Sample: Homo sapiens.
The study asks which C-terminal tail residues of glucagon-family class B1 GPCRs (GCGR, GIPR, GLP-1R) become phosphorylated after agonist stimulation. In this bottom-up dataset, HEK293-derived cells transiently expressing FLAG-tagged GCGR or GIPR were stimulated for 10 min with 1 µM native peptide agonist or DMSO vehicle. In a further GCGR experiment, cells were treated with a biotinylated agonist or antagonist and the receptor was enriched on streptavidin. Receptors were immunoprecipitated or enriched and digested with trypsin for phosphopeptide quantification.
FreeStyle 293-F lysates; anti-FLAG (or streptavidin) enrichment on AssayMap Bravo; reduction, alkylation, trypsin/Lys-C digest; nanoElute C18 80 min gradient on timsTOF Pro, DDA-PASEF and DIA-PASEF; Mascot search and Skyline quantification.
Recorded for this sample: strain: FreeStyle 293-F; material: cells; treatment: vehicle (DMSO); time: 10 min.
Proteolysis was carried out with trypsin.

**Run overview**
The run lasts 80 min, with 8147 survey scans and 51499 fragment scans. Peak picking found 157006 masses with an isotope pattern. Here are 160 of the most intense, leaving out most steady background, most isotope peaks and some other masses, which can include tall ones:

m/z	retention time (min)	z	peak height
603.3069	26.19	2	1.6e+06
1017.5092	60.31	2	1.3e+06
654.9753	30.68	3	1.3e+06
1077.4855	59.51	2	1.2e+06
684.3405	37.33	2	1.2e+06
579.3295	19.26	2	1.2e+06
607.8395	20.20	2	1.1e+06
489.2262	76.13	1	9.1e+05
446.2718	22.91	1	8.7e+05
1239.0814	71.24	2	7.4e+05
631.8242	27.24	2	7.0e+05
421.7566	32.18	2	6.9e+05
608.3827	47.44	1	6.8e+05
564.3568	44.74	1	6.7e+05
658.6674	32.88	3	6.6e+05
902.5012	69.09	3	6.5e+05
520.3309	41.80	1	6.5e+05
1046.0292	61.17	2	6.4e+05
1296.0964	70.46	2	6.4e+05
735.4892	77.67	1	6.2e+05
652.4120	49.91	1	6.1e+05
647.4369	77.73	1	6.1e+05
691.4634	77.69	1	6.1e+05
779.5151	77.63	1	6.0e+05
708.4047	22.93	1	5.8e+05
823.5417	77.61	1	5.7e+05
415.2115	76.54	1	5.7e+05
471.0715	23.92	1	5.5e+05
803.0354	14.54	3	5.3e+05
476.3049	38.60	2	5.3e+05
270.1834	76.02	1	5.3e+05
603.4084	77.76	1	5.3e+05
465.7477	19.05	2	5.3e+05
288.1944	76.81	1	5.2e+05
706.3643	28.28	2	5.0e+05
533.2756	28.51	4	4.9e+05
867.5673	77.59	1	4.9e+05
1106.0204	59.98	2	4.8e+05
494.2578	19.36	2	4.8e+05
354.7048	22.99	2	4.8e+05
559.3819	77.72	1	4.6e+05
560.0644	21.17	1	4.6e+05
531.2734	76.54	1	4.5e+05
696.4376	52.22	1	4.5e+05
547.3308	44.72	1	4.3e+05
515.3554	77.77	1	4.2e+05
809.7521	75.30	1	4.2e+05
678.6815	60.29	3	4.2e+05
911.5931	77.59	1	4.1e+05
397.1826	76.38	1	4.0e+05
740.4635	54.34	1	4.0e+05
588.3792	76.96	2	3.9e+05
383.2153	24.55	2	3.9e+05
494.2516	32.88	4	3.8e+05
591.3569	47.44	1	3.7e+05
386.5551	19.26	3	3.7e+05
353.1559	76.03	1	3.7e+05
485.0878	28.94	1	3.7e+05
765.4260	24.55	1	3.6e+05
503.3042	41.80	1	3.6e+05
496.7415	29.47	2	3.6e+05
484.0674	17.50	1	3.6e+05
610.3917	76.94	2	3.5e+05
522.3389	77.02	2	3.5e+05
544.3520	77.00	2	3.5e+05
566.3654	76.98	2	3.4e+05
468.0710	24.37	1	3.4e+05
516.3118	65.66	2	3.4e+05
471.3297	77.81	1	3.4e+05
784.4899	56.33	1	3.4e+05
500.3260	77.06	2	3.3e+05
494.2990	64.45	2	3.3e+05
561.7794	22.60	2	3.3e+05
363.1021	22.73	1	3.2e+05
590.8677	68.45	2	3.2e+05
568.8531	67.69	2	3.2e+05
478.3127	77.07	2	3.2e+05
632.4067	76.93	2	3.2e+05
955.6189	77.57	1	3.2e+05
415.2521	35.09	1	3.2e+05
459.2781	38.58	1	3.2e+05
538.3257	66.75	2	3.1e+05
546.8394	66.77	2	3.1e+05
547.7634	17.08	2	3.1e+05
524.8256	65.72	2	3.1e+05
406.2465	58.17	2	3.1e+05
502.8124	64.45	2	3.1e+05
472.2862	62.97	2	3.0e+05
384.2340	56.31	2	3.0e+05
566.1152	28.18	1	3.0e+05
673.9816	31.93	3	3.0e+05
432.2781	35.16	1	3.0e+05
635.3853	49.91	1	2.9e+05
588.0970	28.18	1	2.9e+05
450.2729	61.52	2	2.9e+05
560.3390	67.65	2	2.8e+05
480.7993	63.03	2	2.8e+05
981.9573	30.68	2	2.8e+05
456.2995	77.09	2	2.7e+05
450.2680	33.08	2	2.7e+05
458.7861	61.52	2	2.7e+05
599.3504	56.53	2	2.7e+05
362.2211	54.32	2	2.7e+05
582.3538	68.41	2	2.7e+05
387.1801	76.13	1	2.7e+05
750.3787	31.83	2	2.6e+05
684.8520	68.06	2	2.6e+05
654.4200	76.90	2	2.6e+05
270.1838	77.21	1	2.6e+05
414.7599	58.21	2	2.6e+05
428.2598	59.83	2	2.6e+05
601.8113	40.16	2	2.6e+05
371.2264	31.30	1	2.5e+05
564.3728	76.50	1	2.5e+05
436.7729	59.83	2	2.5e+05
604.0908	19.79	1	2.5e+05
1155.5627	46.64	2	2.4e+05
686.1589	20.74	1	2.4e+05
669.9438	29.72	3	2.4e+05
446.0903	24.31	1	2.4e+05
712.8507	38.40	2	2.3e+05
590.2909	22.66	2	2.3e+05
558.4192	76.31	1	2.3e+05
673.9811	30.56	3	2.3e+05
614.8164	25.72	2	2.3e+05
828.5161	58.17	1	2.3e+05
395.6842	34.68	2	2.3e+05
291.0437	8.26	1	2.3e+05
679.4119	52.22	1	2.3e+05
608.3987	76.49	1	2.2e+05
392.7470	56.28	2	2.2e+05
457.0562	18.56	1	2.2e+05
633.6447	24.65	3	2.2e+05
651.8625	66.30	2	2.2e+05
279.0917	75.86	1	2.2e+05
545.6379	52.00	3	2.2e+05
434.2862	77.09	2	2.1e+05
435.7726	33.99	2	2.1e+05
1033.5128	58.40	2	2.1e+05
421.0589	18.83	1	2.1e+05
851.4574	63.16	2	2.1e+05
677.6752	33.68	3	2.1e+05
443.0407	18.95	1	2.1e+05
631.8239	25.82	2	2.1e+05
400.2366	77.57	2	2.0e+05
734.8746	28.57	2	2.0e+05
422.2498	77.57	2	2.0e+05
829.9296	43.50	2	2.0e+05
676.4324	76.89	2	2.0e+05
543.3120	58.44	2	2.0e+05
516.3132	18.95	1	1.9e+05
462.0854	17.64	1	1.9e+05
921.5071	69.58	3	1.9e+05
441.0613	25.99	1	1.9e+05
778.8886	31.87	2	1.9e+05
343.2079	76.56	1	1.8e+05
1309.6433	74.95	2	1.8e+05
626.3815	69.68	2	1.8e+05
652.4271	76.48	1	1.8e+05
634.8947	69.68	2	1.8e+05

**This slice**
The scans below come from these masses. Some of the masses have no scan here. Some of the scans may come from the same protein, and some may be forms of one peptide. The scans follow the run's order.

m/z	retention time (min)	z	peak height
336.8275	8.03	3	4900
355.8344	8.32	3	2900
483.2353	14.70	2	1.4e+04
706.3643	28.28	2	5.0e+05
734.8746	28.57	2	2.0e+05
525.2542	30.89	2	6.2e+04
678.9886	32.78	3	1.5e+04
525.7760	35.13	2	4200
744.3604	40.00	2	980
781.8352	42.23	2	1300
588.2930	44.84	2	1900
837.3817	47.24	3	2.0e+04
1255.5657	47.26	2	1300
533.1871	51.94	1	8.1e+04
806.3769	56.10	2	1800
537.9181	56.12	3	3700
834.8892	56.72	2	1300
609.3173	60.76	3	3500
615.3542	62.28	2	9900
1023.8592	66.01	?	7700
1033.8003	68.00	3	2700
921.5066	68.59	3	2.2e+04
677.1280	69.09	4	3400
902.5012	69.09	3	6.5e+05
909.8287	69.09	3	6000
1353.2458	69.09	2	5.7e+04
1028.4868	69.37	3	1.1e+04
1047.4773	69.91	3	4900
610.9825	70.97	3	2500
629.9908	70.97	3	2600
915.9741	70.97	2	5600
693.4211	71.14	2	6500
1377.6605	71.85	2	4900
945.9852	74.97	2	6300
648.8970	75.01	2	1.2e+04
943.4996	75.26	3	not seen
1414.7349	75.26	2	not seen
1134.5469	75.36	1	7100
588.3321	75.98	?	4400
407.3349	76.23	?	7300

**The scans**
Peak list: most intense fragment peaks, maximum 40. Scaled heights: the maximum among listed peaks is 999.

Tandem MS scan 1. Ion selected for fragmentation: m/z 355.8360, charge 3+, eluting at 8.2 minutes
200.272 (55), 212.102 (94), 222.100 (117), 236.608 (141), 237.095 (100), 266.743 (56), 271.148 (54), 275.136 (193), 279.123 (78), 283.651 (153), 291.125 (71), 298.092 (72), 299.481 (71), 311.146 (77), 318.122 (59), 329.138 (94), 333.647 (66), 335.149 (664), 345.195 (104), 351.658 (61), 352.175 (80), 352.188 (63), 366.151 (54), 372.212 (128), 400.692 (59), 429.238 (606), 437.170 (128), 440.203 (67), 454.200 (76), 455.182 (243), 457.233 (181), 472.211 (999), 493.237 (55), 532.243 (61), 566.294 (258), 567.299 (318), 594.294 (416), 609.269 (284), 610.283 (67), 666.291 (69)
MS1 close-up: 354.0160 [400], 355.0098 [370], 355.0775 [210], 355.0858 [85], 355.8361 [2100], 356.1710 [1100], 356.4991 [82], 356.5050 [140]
What each peak is: y2 = 335.149, y3 = 472.211, y3++ = 236.608, y4 = 609.269, b2 = 271.148, b3 = 457.233, b4 = 594.294, y2-NH3 = 318.122, y3-H2O = 454.200, y3-NH3 = 455.182, b3-NH3 = 440.203, a3 = 429.238, a4 = 566.294
What it could be:
- (cam)-RGWHHC(cam)R, 0.70
- other, 0.30

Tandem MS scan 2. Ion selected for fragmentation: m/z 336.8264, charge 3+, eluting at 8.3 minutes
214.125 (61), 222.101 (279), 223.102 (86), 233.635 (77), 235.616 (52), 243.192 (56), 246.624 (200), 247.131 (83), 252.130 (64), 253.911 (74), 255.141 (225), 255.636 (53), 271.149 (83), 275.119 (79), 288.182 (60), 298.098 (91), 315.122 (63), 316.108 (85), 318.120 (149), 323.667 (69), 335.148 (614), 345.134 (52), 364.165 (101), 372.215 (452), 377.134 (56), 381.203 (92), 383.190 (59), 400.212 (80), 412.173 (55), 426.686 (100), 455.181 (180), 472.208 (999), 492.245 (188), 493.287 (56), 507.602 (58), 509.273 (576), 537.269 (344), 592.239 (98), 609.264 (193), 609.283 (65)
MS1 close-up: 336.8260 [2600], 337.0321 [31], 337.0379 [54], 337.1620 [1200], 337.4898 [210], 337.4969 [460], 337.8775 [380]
What each peak is: y2 = 335.148, y3 = 472.208, y4 = 609.264, y6++ = 426.686, b3 = 400.212, b4 = 537.269, y2-NH3 = 318.120, y3-NH3 = 455.181, y4-NH3 = 592.239, b3-NH3 = 383.190, a3 = 372.215, a4 = 509.273, int(HC(cam)) = 298.098
What it could be:
- RGWHHC(cam)R, 0.95

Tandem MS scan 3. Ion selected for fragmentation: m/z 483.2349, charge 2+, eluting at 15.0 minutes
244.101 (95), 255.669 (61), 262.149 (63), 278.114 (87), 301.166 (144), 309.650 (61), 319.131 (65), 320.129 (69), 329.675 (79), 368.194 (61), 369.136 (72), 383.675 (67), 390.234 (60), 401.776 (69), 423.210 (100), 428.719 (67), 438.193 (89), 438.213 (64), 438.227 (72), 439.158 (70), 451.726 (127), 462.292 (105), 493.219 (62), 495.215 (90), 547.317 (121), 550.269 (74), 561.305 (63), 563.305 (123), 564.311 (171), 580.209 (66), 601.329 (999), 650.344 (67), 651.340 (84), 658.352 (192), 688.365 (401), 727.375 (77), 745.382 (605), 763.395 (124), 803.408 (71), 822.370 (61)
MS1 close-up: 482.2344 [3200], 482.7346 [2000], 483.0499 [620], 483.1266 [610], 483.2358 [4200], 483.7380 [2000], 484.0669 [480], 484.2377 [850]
What each peak is: y6 = 601.329, y6++ = 301.166, y7 = 688.365, y8 = 745.382, b2 = 278.114, y8-H2O = 727.375, int(PGNV) = 368.194
What it could be:
- (cam)-YGSPGNVSK, 0.35
- other, 0.65

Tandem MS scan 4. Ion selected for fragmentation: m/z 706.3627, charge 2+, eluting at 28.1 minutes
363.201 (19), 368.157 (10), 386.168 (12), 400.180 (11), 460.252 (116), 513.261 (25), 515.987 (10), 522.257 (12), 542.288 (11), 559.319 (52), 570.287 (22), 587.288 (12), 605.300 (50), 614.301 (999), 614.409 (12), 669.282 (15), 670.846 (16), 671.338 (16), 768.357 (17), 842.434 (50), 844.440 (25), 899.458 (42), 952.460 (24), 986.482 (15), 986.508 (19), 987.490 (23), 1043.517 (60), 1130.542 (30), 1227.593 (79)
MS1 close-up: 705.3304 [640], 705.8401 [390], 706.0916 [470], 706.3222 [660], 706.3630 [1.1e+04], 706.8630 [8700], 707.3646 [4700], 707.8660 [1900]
What each peak is: y3 = 363.201, y4 = 460.252, y5 = 559.319, y8 = 842.434, y9 = 899.458, y10 = 986.482, y11 = 1043.517, y11++ = 522.257, y12 = 1130.542, y13 = 1227.593, y13++ = 614.301, y14++ = 670.846, b6 = 513.261, b7 = 570.287, b11 = 952.460, y5-NH3 = 542.288, y6-NH3 = 671.338, y13-H2O++ = 605.300, int(PSGSG) = 386.168
What it could be:
- ALPSGSGPGEVPTSR, 0.99

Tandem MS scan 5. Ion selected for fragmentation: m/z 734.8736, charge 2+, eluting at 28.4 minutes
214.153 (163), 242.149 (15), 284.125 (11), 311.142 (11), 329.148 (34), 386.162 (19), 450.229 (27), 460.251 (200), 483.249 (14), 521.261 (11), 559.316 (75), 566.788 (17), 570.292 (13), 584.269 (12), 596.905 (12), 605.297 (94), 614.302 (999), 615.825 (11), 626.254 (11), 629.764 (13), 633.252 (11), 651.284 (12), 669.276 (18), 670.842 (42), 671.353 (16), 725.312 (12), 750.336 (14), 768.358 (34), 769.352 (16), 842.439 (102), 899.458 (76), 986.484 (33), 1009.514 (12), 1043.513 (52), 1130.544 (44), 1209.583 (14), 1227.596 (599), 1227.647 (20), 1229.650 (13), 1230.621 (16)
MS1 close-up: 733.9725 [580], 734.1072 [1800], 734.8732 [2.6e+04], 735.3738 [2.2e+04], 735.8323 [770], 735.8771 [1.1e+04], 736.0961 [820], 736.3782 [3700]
Compared with scan 4, the neutral mass is about 57.02 Da heavier. Shared peaks include that scan's y8, y9, y10, y11, y12, y13, y13++ and y14++. Moved by the same mass: that scan's b6 to 570.292.
What each peak is: y4 = 460.251, y5 = 559.316, y8 = 842.439, y9 = 899.458, y9++ = 450.229, y10 = 986.484, y11 = 1043.513, y12 = 1130.544, y13 = 1227.596, y13++ = 614.302, y14++ = 670.842, b2 = 242.149, b5 = 483.249, b6 = 570.292, b11 = 1009.514, y13-H2O = 1209.583, y13-H2O++ = 605.297, a2 = 214.153, int(PGE) = 284.125, int(PSGS) = 329.148
What it could be:
- (cam)-ALPSGSGPGEVPTSR, 0.85
- other, 0.15

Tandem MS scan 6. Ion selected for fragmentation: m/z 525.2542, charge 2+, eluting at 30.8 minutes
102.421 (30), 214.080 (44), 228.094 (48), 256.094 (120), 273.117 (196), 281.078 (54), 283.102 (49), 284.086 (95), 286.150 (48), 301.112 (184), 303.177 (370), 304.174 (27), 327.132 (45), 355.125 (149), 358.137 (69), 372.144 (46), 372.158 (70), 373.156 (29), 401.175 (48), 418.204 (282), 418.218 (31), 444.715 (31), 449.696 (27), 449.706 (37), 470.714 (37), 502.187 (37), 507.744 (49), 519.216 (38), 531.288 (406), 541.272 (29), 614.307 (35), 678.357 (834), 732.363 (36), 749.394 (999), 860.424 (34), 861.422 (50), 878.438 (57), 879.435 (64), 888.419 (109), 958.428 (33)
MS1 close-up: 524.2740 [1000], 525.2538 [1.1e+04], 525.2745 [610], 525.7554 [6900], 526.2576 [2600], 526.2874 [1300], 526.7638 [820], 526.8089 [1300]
What each peak is: y2 = 303.177, y3 = 418.204, y4 = 531.288, y5 = 678.357, y6 = 749.394, y7 = 878.438, b2 = 301.112, b4 = 519.216, y2-NH3 = 286.150, y3-NH3 = 401.175, y6-NH3 = 732.363, y7-H2O = 860.424, b2-H2O = 283.102, b2-NH3 = 284.086, b3-NH3 = 355.125, b4-NH3 = 502.187, a2 = 273.117, y7 isotope = 879.435
What it could be:
- (cam)-NEAFLDQR, 0.75
- other, 0.25

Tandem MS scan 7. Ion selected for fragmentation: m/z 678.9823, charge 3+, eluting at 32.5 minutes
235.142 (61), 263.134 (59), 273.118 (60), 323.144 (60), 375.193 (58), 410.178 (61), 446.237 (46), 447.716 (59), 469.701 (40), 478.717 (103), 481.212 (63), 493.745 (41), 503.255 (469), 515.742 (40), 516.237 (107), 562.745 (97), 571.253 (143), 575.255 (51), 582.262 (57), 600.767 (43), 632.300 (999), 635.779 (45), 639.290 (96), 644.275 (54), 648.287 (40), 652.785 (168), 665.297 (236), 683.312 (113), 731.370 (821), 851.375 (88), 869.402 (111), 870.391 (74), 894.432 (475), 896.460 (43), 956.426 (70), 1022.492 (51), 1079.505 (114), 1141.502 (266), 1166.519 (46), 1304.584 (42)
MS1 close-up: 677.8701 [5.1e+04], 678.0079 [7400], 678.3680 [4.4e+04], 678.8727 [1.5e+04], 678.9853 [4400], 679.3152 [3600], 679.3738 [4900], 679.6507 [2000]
What each peak is: no ion series assigned
What it could be: unidentified

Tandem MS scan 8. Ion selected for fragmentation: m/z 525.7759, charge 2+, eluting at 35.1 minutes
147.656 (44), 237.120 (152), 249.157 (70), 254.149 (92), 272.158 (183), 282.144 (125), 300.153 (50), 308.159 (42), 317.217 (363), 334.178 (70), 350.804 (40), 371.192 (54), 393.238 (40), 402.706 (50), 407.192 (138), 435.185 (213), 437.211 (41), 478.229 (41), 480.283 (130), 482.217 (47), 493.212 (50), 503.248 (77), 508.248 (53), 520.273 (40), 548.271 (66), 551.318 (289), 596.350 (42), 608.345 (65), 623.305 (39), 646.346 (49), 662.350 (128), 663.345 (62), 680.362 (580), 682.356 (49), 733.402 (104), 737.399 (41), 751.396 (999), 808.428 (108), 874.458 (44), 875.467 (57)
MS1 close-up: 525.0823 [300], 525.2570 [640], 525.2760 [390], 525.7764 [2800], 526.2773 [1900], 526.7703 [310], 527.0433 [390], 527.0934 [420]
What each peak is: y3 = 317.217, y4 = 480.283, y5 = 551.318, y6 = 680.362, y7 = 751.396, b2 = 300.153, b3 = 371.192, y6-H2O = 662.350, b2-H2O = 282.144, b4-H2O = 482.217, a2 = 272.158, int(AEAY) = 435.185
What it could be:
- (cam)-EIAEAYLGK, 0.65
- E(cam)IAEAYLGK, 0.05
- other, 0.30

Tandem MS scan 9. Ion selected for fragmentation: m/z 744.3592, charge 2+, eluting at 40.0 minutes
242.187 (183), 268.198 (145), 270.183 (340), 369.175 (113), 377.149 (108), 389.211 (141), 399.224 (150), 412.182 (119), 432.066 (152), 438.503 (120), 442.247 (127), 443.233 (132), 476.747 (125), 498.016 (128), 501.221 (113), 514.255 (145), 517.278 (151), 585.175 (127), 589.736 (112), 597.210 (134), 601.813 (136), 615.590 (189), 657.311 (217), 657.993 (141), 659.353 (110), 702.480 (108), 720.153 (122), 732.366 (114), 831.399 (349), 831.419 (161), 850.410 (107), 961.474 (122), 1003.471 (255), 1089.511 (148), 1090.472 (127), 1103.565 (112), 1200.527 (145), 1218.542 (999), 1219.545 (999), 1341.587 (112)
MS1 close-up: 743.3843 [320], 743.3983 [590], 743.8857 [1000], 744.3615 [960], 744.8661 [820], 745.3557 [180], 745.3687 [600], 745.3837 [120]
What each peak is: y3 = 389.211, y4 = 517.278, y6 = 831.419, y8 = 1089.511, y9 = 1218.542, b2 = 270.183, b3 = 399.224, b5 = 657.311, y9-H2O = 1200.527, a2 = 242.187, int(IEEE) = 501.221, y9 isotope = 1219.545
What it could be:
- (cam)-VIEEEWQQVDR, 0.65
- other, 0.35

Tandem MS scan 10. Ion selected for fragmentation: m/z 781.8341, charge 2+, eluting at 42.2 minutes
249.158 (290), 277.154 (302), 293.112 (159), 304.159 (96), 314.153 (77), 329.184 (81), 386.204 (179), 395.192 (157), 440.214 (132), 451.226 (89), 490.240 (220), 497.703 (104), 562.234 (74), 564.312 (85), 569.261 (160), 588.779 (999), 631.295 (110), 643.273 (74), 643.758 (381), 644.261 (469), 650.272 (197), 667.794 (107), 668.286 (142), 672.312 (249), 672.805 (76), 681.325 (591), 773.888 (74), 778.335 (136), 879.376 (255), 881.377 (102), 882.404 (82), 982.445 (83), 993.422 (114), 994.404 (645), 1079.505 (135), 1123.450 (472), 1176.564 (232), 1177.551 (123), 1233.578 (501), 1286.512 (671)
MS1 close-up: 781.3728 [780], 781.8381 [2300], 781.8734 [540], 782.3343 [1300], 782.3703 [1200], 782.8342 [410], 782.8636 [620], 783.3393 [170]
What each peak is: y2 = 304.159, y3 = 490.240, y4 = 650.272, y5 = 778.335, y6 = 879.376, y7 = 994.404, y7++ = 497.703, y8 = 1123.450, y9 = 1286.512, y9++ = 643.758, b2 = 277.154, b3 = 440.214, b4 = 569.261, a2 = 249.158, int(YE) = 293.112, y9++ isotope = 644.261
What it could be:
- YLYEN(deam)TQC(cam)WER, 0.99

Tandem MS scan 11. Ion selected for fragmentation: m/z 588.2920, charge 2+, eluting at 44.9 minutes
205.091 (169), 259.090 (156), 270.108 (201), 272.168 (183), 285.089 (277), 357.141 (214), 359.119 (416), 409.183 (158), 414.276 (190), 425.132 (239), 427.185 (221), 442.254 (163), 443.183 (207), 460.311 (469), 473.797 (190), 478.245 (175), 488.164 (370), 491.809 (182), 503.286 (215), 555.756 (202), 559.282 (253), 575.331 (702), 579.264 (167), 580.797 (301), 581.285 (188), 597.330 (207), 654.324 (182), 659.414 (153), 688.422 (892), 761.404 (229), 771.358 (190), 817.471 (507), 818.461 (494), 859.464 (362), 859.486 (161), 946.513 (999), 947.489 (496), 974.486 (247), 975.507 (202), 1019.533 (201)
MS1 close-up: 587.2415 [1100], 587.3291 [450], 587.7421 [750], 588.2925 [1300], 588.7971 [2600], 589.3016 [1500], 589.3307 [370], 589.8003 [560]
What each peak is: y4 = 460.311, y5 = 575.331, y6 = 688.422, y7 = 817.471, y8 = 946.513, b3 = 359.119, b4 = 488.164
What it could be:
- (cam)-GDEELDSLIK, 0.75
- other, 0.25

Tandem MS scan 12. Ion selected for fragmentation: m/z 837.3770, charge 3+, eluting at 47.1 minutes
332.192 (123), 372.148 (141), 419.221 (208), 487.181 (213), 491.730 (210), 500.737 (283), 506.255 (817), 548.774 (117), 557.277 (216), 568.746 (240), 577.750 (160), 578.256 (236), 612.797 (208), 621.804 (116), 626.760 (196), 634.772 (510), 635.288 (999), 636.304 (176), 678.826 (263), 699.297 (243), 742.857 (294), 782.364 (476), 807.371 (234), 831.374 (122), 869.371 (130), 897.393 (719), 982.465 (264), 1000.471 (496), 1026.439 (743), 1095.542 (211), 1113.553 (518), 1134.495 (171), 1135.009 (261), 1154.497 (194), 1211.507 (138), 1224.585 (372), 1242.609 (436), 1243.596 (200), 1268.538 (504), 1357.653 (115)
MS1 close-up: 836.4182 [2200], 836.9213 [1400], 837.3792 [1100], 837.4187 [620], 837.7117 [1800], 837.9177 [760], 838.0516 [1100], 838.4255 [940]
What each peak is: y4 = 332.192, y5 = 419.221, y6 = 506.255, y7 = 635.288, y8 = 782.364, y9 = 897.393, y10 = 1026.439, y11 = 1154.497, y11++ = 577.750, y12 = 1211.507, y13 = 1268.538, y13++ = 634.772, y14++ = 699.297, y21++ = 1134.495, b8 = 1000.471, b8++ = 500.737, b9 = 1113.553, b9++ = 557.277, b10 = 1242.609, b10++ = 621.804, b12++ = 678.826, b13++ = 742.857, b14++ = 807.371, y11-H2O++ = 568.746, b7-H2O = 869.371, b8-H2O = 982.465, b8-H2O++ = 491.730, b9-H2O = 1095.542, b9-NH3++ = 548.774, b10-H2O = 1224.585, b10-H2O++ = 612.797, p-H2O+++ = 831.374, int(EGGQ) = 372.148
What it could be:
- EIETYHNLLEGGQEDFESSGAGK, 0.99

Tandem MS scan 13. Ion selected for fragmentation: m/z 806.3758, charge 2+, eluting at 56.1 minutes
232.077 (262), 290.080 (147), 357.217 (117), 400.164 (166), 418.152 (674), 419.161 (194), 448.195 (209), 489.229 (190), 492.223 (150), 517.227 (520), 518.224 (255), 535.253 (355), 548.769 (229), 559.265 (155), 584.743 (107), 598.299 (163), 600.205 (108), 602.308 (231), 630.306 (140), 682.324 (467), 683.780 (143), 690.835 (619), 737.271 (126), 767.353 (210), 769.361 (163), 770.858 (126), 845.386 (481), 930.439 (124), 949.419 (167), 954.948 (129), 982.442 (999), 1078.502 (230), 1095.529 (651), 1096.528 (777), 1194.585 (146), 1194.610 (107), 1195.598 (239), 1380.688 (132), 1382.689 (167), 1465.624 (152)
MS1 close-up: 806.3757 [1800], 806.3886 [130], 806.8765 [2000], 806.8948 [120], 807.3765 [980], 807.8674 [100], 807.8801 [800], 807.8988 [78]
What each peak is: y4 = 535.253, y5 = 682.324, y6 = 845.386, y7 = 982.442, y8 = 1095.529, y9 = 1194.610, y10 = 1380.688, y10++ = 690.835, y11++ = 770.858, b2 = 232.077, b3 = 418.152, b4 = 517.227, b5 = 630.306, b6 = 767.353, b7 = 930.439, b10++ = 683.780, b11 = 1465.624, y3-H2O = 357.217, y4-NH3 = 518.224, y8-NH3 = 1078.502, a4 = 489.229, a5 = 602.308, int(C(cam)E) = 290.080, int(HYF) = 448.195, y8 isotope = 1096.528
What it could be:
- AC(cam)WVLHYFC(cam)EVK, 0.99

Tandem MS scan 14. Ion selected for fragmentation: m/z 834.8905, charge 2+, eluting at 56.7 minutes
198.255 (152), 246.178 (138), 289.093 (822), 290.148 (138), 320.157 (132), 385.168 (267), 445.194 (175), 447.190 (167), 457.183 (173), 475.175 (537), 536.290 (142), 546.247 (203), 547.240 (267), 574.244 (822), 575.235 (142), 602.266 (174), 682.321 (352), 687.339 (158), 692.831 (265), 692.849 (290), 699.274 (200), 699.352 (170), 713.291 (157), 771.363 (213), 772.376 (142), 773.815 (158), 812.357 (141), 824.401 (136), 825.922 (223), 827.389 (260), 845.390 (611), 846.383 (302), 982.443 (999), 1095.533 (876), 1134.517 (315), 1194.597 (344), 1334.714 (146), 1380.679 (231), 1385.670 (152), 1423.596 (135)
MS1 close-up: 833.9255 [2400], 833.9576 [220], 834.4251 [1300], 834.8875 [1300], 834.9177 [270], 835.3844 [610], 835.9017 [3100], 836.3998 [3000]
Relative to scan 13, this peptide measures about 57.03 Da heavier. Recurring here: that scan's y5, y6, y7, y8, y9 and y10. Moved by the same mass: scan 13's b3 to 475.175, b4 to 574.244, b5 to 687.339, b6 to 824.401.
What each peak is: y2 = 246.178, y5 = 682.321, y6 = 845.390, y7 = 982.443, y8 = 1095.533, y9 = 1194.597, y10 = 1380.679, b2 = 289.093, b3 = 475.175, b4 = 574.244, b5 = 687.339, b6 = 824.401, b8 = 1134.517, b10 = 1423.596, y6-H2O = 827.389, a4 = 546.247
What it could be:
- (cam)-AC(cam)WVLHYFC(cam)EVK, 0.90

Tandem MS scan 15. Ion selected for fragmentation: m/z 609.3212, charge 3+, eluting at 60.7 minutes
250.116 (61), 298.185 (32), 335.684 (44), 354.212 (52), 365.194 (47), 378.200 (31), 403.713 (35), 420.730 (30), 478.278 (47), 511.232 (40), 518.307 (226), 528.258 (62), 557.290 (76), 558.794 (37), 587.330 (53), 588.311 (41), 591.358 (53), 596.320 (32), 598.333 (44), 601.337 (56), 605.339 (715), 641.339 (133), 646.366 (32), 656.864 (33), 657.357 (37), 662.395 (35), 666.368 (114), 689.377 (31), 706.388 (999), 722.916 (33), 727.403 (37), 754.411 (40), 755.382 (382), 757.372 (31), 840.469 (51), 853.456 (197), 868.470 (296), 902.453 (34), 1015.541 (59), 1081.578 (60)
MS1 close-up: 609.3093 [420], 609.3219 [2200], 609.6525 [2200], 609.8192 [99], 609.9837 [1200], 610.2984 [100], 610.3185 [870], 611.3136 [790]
What each peak is: b4 = 528.258, b5 = 641.339, b6 = 755.382, b6++ = 378.200, b7 = 868.470, b8 = 1015.541, b9++ = 558.794, b4-NH3 = 511.232, a2 = 250.116, a7 = 840.469, int(HIN) = 365.194, int(IHIN) = 478.278
What it could be:
- NYIHINLFTSFM(cam)LR, 0.40
- other, 0.60

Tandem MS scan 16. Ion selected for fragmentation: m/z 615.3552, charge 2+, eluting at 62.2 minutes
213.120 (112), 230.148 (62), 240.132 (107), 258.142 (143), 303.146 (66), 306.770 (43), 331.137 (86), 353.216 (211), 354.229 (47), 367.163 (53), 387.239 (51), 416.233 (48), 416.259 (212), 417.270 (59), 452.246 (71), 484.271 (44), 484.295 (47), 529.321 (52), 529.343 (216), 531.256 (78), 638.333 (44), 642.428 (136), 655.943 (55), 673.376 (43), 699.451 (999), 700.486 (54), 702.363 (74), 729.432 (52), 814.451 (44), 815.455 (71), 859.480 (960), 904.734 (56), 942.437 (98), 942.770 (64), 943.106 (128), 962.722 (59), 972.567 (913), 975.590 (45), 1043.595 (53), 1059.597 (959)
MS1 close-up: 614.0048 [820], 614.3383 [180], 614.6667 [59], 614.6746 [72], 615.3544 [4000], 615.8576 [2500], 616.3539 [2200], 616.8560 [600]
What each peak is: y3 = 416.259, y4 = 529.343, y5 = 642.428, y6 = 699.451, y7 = 859.480, y8 = 972.567, y9 = 1059.597, b2 = 258.142, b4 = 531.256, b7 = 814.451, b2-H2O = 240.132, b3-H2O = 353.216, a2 = 230.148
What it could be:
- (cam)-LSLC(cam)GLLLQR, 0.85
- other, 0.15

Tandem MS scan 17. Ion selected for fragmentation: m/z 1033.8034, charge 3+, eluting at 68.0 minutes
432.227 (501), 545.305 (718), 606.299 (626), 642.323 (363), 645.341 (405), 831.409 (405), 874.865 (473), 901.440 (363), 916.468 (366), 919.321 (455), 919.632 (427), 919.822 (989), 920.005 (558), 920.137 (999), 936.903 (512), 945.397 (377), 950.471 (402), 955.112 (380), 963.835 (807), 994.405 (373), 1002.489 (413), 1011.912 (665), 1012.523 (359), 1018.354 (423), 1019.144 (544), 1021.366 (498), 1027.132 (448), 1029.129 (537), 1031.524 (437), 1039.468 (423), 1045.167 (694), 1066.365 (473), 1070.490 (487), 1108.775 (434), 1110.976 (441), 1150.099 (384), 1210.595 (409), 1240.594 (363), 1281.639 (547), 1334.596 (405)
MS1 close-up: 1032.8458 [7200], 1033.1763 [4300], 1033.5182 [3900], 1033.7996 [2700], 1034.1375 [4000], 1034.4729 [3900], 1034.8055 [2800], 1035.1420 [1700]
What each peak is: no ion series assigned
What it could be: no peptide assigned

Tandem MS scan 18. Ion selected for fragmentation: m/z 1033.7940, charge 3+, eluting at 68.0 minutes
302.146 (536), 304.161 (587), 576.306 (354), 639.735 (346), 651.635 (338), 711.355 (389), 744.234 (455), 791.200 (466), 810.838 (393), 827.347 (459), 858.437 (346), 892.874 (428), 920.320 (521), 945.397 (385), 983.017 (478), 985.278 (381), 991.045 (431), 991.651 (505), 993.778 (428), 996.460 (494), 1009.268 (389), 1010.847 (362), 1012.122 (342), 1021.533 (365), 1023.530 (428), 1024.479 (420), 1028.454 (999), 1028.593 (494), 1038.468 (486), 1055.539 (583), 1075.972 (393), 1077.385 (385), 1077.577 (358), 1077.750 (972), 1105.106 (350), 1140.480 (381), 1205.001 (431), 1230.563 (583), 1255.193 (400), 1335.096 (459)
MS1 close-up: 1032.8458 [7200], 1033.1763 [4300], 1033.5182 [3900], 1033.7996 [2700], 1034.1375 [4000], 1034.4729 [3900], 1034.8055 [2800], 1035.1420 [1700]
What each peak is: no ion series assigned
What it could be: unidentified

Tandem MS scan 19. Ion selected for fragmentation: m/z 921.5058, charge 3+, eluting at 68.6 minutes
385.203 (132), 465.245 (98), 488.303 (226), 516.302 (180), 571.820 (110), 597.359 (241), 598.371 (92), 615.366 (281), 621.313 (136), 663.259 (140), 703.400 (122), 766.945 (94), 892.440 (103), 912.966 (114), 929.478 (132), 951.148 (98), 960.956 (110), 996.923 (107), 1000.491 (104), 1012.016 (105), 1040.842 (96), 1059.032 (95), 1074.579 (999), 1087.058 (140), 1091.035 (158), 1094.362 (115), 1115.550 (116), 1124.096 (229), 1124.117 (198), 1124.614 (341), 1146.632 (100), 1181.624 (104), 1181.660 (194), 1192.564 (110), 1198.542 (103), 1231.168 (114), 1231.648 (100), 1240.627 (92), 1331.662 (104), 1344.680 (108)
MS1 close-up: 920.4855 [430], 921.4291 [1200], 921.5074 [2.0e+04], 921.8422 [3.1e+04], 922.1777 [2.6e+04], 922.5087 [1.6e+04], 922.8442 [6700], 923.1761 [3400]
What each peak is: y8 = 929.478, y8++ = 465.245, y9 = 1000.491, y16++ = 912.966, y19++ = 1074.579, y20++ = 1124.117, y22++ = 1231.168, b5 = 516.302, b6 = 615.366, b4-H2O = 385.203, b6-H2O = 597.359, y20++ isotope = 1124.614
What it could be:
- STLTLVPLLGVH(cam)EVVFAPVTEEQAR, 0.30
- STLTLVPLLGVHE(cam)VVFAPVTEEQAR, 0.05
- other, 0.65

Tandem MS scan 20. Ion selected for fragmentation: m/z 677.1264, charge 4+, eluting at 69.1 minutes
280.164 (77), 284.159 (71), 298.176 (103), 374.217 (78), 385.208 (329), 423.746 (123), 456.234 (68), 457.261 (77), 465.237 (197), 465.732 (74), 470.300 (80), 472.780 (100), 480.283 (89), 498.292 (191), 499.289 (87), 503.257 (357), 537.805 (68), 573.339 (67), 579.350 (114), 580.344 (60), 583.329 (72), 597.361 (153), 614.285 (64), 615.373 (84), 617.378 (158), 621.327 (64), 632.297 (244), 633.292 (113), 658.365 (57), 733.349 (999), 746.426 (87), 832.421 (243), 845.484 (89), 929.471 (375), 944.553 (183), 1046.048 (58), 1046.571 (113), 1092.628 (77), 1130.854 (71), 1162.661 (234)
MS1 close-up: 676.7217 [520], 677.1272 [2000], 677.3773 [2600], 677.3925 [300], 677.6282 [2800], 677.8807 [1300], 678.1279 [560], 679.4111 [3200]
What each peak is: y3 = 374.217, y4 = 503.257, y5 = 632.297, y6 = 733.349, y7 = 832.421, y8 = 929.471, y8++ = 465.237, y19++ = 1046.048, b6 = 615.373, y5-H2O = 614.285, y8-H2O++ = 456.234, b3-H2O = 284.159, b4-H2O = 385.208, b5-H2O = 498.292, b6-H2O = 597.361, int(PVT-H2O) = 280.164, int(PVT) = 298.176, int(PLLGVH) = 617.378
What it could be:
- STLTLVPLLGVHEVVFAPVTEEQAR, 0.90

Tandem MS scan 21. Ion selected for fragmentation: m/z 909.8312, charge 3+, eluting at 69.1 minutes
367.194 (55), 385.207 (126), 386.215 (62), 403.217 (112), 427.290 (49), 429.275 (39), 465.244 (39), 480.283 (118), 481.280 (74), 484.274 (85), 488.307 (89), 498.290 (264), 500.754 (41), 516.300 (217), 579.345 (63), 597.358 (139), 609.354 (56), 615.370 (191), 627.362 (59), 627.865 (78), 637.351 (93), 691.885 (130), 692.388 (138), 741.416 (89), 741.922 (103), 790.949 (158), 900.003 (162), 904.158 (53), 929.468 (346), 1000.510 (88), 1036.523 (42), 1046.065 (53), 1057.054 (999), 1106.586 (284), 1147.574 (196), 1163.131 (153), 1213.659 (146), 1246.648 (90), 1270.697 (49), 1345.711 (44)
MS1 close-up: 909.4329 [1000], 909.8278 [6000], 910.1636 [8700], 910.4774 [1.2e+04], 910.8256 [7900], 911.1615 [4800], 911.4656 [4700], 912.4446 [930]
What each peak is: y8 = 929.468, y8++ = 465.244, y9 = 1000.510, y9++ = 500.754, y10 = 1147.574, y11 = 1246.648, y12 = 1345.711, y19++ = 1057.054, y20++ = 1106.586, y21++ = 1163.131, y22++ = 1213.659, b4 = 403.217, b5 = 516.300, b6 = 615.370, b13++ = 691.885, b14++ = 741.416, b15++ = 790.949, b17++ = 900.003, b4-H2O = 385.207, b5-H2O = 498.290, b6-H2O = 597.358, a5 = 488.307, p-NH3+++ = 904.158, int(LTLV) = 427.290, b13++ isotope = 692.388, b14++ isotope = 741.922
What it could be:
- STLTLVPLLGVHEVVFAPVTEEQAR with a sodium ion in place of a proton (+21.982 Da) (unlocalised), 0.40
- other, 0.60

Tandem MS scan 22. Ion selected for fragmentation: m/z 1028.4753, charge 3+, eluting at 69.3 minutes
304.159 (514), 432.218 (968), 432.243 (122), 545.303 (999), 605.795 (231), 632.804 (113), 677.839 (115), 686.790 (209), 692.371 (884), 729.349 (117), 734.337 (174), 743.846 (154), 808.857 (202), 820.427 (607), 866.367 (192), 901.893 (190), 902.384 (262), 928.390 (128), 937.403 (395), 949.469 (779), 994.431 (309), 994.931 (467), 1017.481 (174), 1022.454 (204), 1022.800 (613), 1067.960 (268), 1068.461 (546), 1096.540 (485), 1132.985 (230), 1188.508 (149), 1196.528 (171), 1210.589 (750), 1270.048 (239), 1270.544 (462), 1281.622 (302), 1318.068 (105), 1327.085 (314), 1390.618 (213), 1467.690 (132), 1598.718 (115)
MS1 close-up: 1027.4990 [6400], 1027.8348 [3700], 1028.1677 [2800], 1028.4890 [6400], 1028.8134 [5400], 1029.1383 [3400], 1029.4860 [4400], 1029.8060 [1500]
What each peak is: y2 = 304.159, y3 = 432.218, y4 = 545.303, y5 = 692.371, y6 = 820.427, y7 = 949.469, y8 = 1096.540, y9 = 1210.589, y9++ = 605.795, y10 = 1281.622, y12 = 1467.690, y12++ = 734.337, y13 = 1598.718, b12++ = 686.790, b14++ = 808.857, b15++ = 866.367, b16++ = 901.893, b17++ = 937.403, b18++ = 994.431, b19++ = 1067.960, b21++ = 1196.528, b22++ = 1270.048, b24++ = 1390.618, y10-NH3++ = 632.804, b17-H2O++ = 928.390, b23-NH3++ = 1318.068, p-H2O+++ = 1022.454, p-NH3+++ = 1022.800, b18++ isotope = 994.931, b19++ isotope = 1068.461, b22++ isotope = 1270.544
What it could be:
- FTLDC(cam)THPVEDGIMDAANFEQFLQER, 0.99

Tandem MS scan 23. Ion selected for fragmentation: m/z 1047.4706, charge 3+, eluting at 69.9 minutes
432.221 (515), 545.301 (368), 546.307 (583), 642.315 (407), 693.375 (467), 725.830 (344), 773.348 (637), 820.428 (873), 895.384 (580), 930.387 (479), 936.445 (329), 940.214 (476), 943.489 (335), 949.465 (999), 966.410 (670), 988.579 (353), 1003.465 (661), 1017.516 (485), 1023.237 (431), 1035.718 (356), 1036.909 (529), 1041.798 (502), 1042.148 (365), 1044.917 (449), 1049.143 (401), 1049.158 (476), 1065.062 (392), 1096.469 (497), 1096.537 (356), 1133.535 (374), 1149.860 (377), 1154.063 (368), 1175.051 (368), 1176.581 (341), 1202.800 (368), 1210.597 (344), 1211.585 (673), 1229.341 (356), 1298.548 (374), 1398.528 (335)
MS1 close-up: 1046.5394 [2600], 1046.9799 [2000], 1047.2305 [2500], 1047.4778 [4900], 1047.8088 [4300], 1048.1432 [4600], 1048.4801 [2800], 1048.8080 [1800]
What each peak is: y3 = 432.221, y4 = 545.301, y6 = 820.428, y7 = 949.465, y8 = 1096.537, y9 = 1210.597, b16++ = 930.387, b19++ = 1096.469, b22++ = 1298.548, y12-NH3++ = 725.830, p-NH3+++ = 1041.798
What it could be:
- (cam)-FTLDC(cam)THPVEDGIMDAANFEQFLQER, 0.25
- FTLDC(cam)THPVEDGIM(cam)DAANFEQFLQER, 0.10
- other, 0.65

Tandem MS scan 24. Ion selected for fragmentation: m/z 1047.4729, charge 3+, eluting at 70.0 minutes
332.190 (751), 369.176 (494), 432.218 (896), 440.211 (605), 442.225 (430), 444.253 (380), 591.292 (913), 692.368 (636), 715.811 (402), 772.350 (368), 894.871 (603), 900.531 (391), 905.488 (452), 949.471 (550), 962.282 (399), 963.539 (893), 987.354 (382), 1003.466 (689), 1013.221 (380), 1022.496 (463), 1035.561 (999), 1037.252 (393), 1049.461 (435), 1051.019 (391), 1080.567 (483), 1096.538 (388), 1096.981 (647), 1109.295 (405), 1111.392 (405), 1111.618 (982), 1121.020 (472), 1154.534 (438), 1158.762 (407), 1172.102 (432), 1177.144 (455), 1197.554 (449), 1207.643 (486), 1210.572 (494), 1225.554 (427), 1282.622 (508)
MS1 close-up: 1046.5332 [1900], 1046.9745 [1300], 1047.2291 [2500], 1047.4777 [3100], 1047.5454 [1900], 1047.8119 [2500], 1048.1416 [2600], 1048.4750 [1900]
What each peak is: y3 = 432.218, y5 = 692.368, y7 = 949.471, y8 = 1096.538, y9 = 1210.572, b15++ = 894.871
What it could be:
- (cam)-FTLDC(cam)THPVEDGIMDAANFEQFLQER, 0.35
- other, 0.65

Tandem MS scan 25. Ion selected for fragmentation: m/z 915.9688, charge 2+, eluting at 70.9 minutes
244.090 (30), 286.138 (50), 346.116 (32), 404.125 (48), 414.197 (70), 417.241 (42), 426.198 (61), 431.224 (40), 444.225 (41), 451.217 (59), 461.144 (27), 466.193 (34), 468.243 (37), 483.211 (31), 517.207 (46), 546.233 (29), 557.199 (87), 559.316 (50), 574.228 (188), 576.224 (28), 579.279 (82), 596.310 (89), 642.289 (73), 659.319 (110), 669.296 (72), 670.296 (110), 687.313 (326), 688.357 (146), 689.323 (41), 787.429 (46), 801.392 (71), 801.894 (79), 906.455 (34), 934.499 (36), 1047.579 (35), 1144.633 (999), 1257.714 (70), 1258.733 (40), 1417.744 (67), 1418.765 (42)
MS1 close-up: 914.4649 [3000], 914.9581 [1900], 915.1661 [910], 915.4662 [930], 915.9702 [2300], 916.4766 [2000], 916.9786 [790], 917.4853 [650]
What each peak is: y3 = 417.241, y5 = 559.316, y6 = 688.357, y7 = 787.429, y8 = 934.499, y9 = 1047.579, y10 = 1144.633, y11 = 1257.714, y12 = 1417.744, b3 = 286.138, b4 = 414.197, b5 = 574.228, b6 = 687.313, b5-NH3 = 557.199, b6-H2O = 669.296, a5 = 546.233, a6 = 659.319, int(DQ) = 244.090, int(DQC(cam)) = 404.125, int(IDQC(cam)) = 517.207
What it could be:
- GIDQC(cam)IPLFVEAALER, 0.99

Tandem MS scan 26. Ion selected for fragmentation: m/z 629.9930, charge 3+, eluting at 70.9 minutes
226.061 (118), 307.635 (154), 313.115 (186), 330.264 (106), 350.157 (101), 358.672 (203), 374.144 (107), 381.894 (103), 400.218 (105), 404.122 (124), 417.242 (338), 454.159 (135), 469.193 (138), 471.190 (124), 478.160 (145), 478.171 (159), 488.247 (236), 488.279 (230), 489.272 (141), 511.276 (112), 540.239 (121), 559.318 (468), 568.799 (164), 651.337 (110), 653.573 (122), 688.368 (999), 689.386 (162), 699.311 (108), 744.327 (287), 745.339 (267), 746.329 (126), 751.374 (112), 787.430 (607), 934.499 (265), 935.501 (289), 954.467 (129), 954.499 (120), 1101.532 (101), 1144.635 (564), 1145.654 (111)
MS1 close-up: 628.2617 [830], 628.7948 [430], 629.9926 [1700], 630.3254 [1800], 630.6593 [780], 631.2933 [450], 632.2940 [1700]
What each peak is: y3 = 417.242, y4 = 488.279, y5 = 559.318, y6 = 688.368, y7 = 787.430, y8 = 934.499, y10 = 1144.635, b6 = 744.327, b8 = 954.467, b9 = 1101.532, y3-NH3 = 400.218, int(DQC(cam)) = 404.122, int(LFVE) = 489.272, y8 isotope = 935.501
What it could be:
- (cam)-GIDQC(cam)IPLFVEAALER, 0.25
- other, 0.75

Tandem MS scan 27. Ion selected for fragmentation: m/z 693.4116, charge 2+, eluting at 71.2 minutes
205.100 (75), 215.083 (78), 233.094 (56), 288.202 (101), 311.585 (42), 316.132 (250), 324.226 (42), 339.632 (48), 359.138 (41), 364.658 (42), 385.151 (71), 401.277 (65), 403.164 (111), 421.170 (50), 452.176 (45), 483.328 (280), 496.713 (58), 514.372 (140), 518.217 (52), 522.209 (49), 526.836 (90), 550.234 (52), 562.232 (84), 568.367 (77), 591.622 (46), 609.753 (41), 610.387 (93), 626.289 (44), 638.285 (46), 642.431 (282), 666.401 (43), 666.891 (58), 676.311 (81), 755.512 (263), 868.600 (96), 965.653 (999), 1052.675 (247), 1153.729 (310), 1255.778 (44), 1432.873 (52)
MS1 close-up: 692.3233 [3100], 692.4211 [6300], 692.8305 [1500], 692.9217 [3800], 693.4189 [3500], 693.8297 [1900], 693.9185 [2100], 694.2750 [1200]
What each peak is: y2 = 288.202, y4 = 514.372, y5 = 642.431, y6 = 755.512, y7 = 868.600, y8 = 965.653, y8++ = 483.328, y9 = 1052.675, y9++ = 526.836, y10 = 1153.729, b2 = 233.094, b4 = 421.170, y10-H2O++ = 568.367, b2-H2O = 215.083, b3-H2O = 316.132, b4-H2O = 403.164, a2 = 205.100, int(PIL) = 324.226
What it could be:
- MTTSPILQLLLR, 0.99

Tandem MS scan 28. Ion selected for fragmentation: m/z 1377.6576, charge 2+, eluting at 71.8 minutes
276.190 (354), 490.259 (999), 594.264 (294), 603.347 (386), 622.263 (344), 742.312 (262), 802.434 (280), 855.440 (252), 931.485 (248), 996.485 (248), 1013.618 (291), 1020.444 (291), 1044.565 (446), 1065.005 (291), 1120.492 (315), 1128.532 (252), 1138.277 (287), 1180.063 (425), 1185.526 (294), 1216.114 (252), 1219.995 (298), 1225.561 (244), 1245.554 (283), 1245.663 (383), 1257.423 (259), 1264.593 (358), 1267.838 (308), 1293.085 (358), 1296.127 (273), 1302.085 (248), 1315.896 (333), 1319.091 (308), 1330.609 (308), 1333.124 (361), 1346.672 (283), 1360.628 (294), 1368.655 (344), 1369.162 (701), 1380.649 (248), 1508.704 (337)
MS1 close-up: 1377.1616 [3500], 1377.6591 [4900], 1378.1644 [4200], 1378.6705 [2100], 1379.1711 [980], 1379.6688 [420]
What each peak is: y4 = 490.259, y5 = 603.347, y7 = 802.434, y8 = 931.485, y9 = 1044.565, y11 = 1245.663, y21++ = 1216.114, y22++ = 1296.127, b5 = 622.263, p-H2O++ = 1368.655, p-NH3++ = 1369.162
What it could be:
- YC(cam)GQLQM(ox)IQ(deam)EQISNLEAQITDVR, 0.20
- YC(cam)GQLQM(ox)IQEQ(deam)ISNLEAQITDVR, 0.20
- YC(cam)GQLQ(deam)M(ox)IQEQISNLEAQITDVR, 0.20
- YC(cam)GQLQM(ox)IQEQISNLEAQITDVR with an M+1 precursor, 0.15
- other, 0.25

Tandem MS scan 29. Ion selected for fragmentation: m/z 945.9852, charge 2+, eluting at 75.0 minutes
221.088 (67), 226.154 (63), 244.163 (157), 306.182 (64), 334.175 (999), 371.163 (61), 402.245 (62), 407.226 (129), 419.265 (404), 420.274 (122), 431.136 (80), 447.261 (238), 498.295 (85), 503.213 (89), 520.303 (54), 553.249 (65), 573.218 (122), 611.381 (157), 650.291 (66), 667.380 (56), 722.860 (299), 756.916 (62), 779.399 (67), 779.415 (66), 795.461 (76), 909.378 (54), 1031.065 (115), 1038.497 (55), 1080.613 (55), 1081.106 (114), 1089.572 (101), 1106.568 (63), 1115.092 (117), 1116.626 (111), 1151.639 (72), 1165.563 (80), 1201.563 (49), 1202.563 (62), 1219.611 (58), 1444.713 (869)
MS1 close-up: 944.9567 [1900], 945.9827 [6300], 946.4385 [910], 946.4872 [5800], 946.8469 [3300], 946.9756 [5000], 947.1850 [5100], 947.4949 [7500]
What each peak is: y2 = 244.163, y3 = 407.226, y4 = 520.303, y5 = 667.380, y8 = 1089.572, y11 = 1444.713, y11++ = 722.860, y12++ = 779.399, b2 = 221.088, b3 = 334.175, b4 = 447.261, y2-H2O = 226.154, a3 = 306.182, a4 = 419.265, int(PEEF) = 503.213
What it could be:
- YGLIPEEFFQFLYPK, 0.99

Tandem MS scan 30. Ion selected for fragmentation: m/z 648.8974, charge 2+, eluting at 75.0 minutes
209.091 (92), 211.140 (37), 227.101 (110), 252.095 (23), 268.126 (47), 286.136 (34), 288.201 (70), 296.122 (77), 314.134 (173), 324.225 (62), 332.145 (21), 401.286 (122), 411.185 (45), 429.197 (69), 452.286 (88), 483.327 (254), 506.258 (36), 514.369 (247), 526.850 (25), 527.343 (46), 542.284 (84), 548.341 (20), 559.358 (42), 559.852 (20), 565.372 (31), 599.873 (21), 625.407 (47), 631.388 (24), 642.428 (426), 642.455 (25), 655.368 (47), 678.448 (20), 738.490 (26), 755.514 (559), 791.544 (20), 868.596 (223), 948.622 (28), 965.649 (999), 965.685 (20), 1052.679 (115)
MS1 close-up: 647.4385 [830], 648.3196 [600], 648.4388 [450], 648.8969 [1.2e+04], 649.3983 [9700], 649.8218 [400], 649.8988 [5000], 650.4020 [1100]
Against scan 27, this peptide measures about 89.03 Da lighter. Recurring here: that scan's y4, y5, y6, y7, y8, y8++, y9 and y9++. Shifted by that mass: that scan's b4 to 332.145 (b3 here).
What each peak is: y2 = 288.201, y3 = 401.286, y4 = 514.369, y5 = 642.428, y6 = 755.514, y7 = 868.596, y8 = 965.649, y8++ = 483.327, y9 = 1052.679, y9++ = 526.850, b3 = 332.145, b4 = 429.197, b5 = 542.284, b6 = 655.368, y5-NH3 = 625.407, y6-NH3 = 738.490, y8-NH3 = 948.622, b2-H2O = 227.101, b3-H2O = 314.134, b4-H2O = 411.185, int(PIL) = 324.225, int(PILQ) = 452.286, int(PILQL) = 565.372
What it could be:
- (ac)-TTSPILQLLLR, 0.99

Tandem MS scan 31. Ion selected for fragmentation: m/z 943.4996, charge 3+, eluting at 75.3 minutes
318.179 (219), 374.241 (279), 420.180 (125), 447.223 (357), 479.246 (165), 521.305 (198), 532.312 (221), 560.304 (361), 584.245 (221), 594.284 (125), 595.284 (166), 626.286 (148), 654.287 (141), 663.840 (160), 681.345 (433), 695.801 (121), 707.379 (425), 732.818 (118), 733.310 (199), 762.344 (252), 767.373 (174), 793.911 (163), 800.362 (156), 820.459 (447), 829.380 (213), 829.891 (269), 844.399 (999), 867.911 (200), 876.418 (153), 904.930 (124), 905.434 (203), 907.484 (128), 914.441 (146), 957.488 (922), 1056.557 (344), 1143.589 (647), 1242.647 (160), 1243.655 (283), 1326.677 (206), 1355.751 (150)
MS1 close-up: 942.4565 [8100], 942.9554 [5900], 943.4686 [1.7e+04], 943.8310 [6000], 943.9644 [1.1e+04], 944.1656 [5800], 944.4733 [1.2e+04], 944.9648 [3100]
What each peak is: y3 = 374.241, y4 = 521.305, y5 = 681.345, y6 = 844.399, y7 = 957.488, y7++ = 479.246, y8 = 1056.557, y9 = 1143.589, y10 = 1242.647, y11 = 1355.751, b3 = 318.179, b4 = 447.223, b5 = 560.304, b6 = 707.379, b7 = 820.459, b8 = 907.484, b12 = 1326.677, a5 = 532.312
What it could be:
- LGFEIFLSSFQGFLVSVLYC(cam)FINK, 0.99

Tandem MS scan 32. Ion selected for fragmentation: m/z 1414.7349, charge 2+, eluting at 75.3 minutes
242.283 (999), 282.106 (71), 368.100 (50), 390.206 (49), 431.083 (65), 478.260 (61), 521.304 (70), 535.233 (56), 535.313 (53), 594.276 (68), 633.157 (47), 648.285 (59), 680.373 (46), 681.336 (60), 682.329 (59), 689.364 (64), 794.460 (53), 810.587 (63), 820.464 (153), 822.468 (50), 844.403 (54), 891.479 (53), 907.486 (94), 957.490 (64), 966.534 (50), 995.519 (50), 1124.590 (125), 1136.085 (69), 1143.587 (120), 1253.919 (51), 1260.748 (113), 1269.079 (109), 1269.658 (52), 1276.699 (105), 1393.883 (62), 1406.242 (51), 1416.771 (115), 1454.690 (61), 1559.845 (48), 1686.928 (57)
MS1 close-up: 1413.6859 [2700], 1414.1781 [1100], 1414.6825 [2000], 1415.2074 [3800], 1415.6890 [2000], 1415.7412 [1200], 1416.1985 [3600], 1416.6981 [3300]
Same neutral mass as scan 31, in a different charge state and at about the same time. Recurring here: scan 31's b7, b8, y4, y5, y6, y7 and y9.
What each peak is: y4 = 521.304, y5 = 681.336, y6 = 844.403, y7 = 957.490, y9 = 1143.587, y13 = 1559.845, b7 = 820.464, b8 = 907.486, b11 = 1269.658, b6-H2O = 689.364, p-NH3++ = 1406.242, int(C(cam)FIN) = 535.233
What it could be:
- LGFEIFLSSFQGFLVSVLYC(cam)FINK, 0.90

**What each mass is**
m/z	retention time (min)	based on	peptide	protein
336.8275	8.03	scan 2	RGWHHC(cam)R	GIPR
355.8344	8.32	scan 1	(cam)-RGWHHC(cam)R (uncertain)	GIPR, if the peptide is right
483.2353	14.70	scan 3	(cam)-YGSPGNVSK (only a guess)	IPO7, if the peptide is right
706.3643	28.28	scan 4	ALPSGSGPGEVPTSR	GIPR
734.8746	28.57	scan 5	(cam)-ALPSGSGPGEVPTSR	GIPR
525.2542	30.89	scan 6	(cam)-NEAFLDQR (uncertain)	GIPR, if the peptide is right
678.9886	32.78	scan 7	not assigned	-
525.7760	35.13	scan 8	(cam)-EIAEAYLGK (uncertain)	HSPA8, if the peptide is right
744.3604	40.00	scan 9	(cam)-VIEEEWQQVDR (uncertain)	TMPO, if the peptide is right
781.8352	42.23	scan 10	YLYEN(deam)TQC(cam)WER	GIPR
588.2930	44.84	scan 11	(cam)-GDEELDSLIK (uncertain)	H2AZ1 (or a close relative), if the peptide is right
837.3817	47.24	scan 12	EIETYHNLLEGGQEDFESSGAGK	KRT9 (or a close relative), a contaminant
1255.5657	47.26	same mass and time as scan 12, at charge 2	EIETYHNLLEGGQEDFESSGAGK	KRT9 (or a close relative), a contaminant
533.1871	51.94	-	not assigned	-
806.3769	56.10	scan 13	AC(cam)WVLHYFC(cam)EVK	IPO7
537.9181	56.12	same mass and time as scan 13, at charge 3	AC(cam)WVLHYFC(cam)EVK	IPO7
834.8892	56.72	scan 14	(cam)-AC(cam)WVLHYFC(cam)EVK	IPO7
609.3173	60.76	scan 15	NYIHINLFTSFM(cam)LR (only a guess)	GIPR, if the peptide is right
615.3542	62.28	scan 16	(cam)-LSLC(cam)GLLLQR	GIPR
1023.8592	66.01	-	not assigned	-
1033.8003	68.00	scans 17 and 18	not assigned	-
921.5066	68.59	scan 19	STLTLVPLLGVH(cam)EVVFAPVTEEQAR (only a guess)	GIPR, if the peptide is right
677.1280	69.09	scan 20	STLTLVPLLGVHEVVFAPVTEEQAR	GIPR
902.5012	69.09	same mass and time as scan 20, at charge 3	STLTLVPLLGVHEVVFAPVTEEQAR	GIPR
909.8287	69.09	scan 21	STLTLVPLLGVHEVVFAPVTEEQAR plus a sodium ion in place of a proton (+21.982 Da), site not determined (only a guess)	GIPR, if the peptide is right
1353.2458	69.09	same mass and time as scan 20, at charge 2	STLTLVPLLGVHEVVFAPVTEEQAR	GIPR
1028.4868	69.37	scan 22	FTLDC(cam)THPVEDGIMDAANFEQFLQER	RPL22
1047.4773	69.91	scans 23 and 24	(cam)-FTLDC(cam)THPVEDGIMDAANFEQFLQER (only a guess)	RPL22, if the peptide is right
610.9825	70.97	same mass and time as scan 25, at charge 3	GIDQC(cam)IPLFVEAALER	IPO7
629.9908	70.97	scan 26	(cam)-GIDQC(cam)IPLFVEAALER (only a guess)	IPO7, if the peptide is right
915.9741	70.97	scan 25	GIDQC(cam)IPLFVEAALER	IPO7
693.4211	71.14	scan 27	MTTSPILQLLLR	GIPR
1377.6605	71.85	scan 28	YC(cam)GQLQM(ox)IQ(deam)EQISNLEAQITDVR (only a guess)	KRT9 (or a close relative), a contaminant, if the peptide is right
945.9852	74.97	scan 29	YGLIPEEFFQFLYPK	ATP5PB
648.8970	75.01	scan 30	(ac)-TTSPILQLLLR	GIPR
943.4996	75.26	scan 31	LGFEIFLSSFQGFLVSVLYC(cam)FINK	GIPR
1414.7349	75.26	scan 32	LGFEIFLSSFQGFLVSVLYC(cam)FINK	GIPR
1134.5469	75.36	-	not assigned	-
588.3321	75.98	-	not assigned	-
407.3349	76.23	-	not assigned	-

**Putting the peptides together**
- Scans 2, 4, 5, 10, 16, 20, 27, 30, 31 and 32: 8 peptides of Gastric inhibitory polypeptide receptor (GIPR, P48546). These scans cover residues 1-22, 279-289, 342-366, 374-397, 405-411 and 430-444 of its 466 residues. Scans 1, 6, 15, 19 and 21 may belong here too.
- Scans 13, 14 and 25: 2 peptides of Importin-7 (IPO7, O95373). These scans cover residues 476-487 and 753-768 of its 1038 residues. Scans 3 and 26 may belong here too.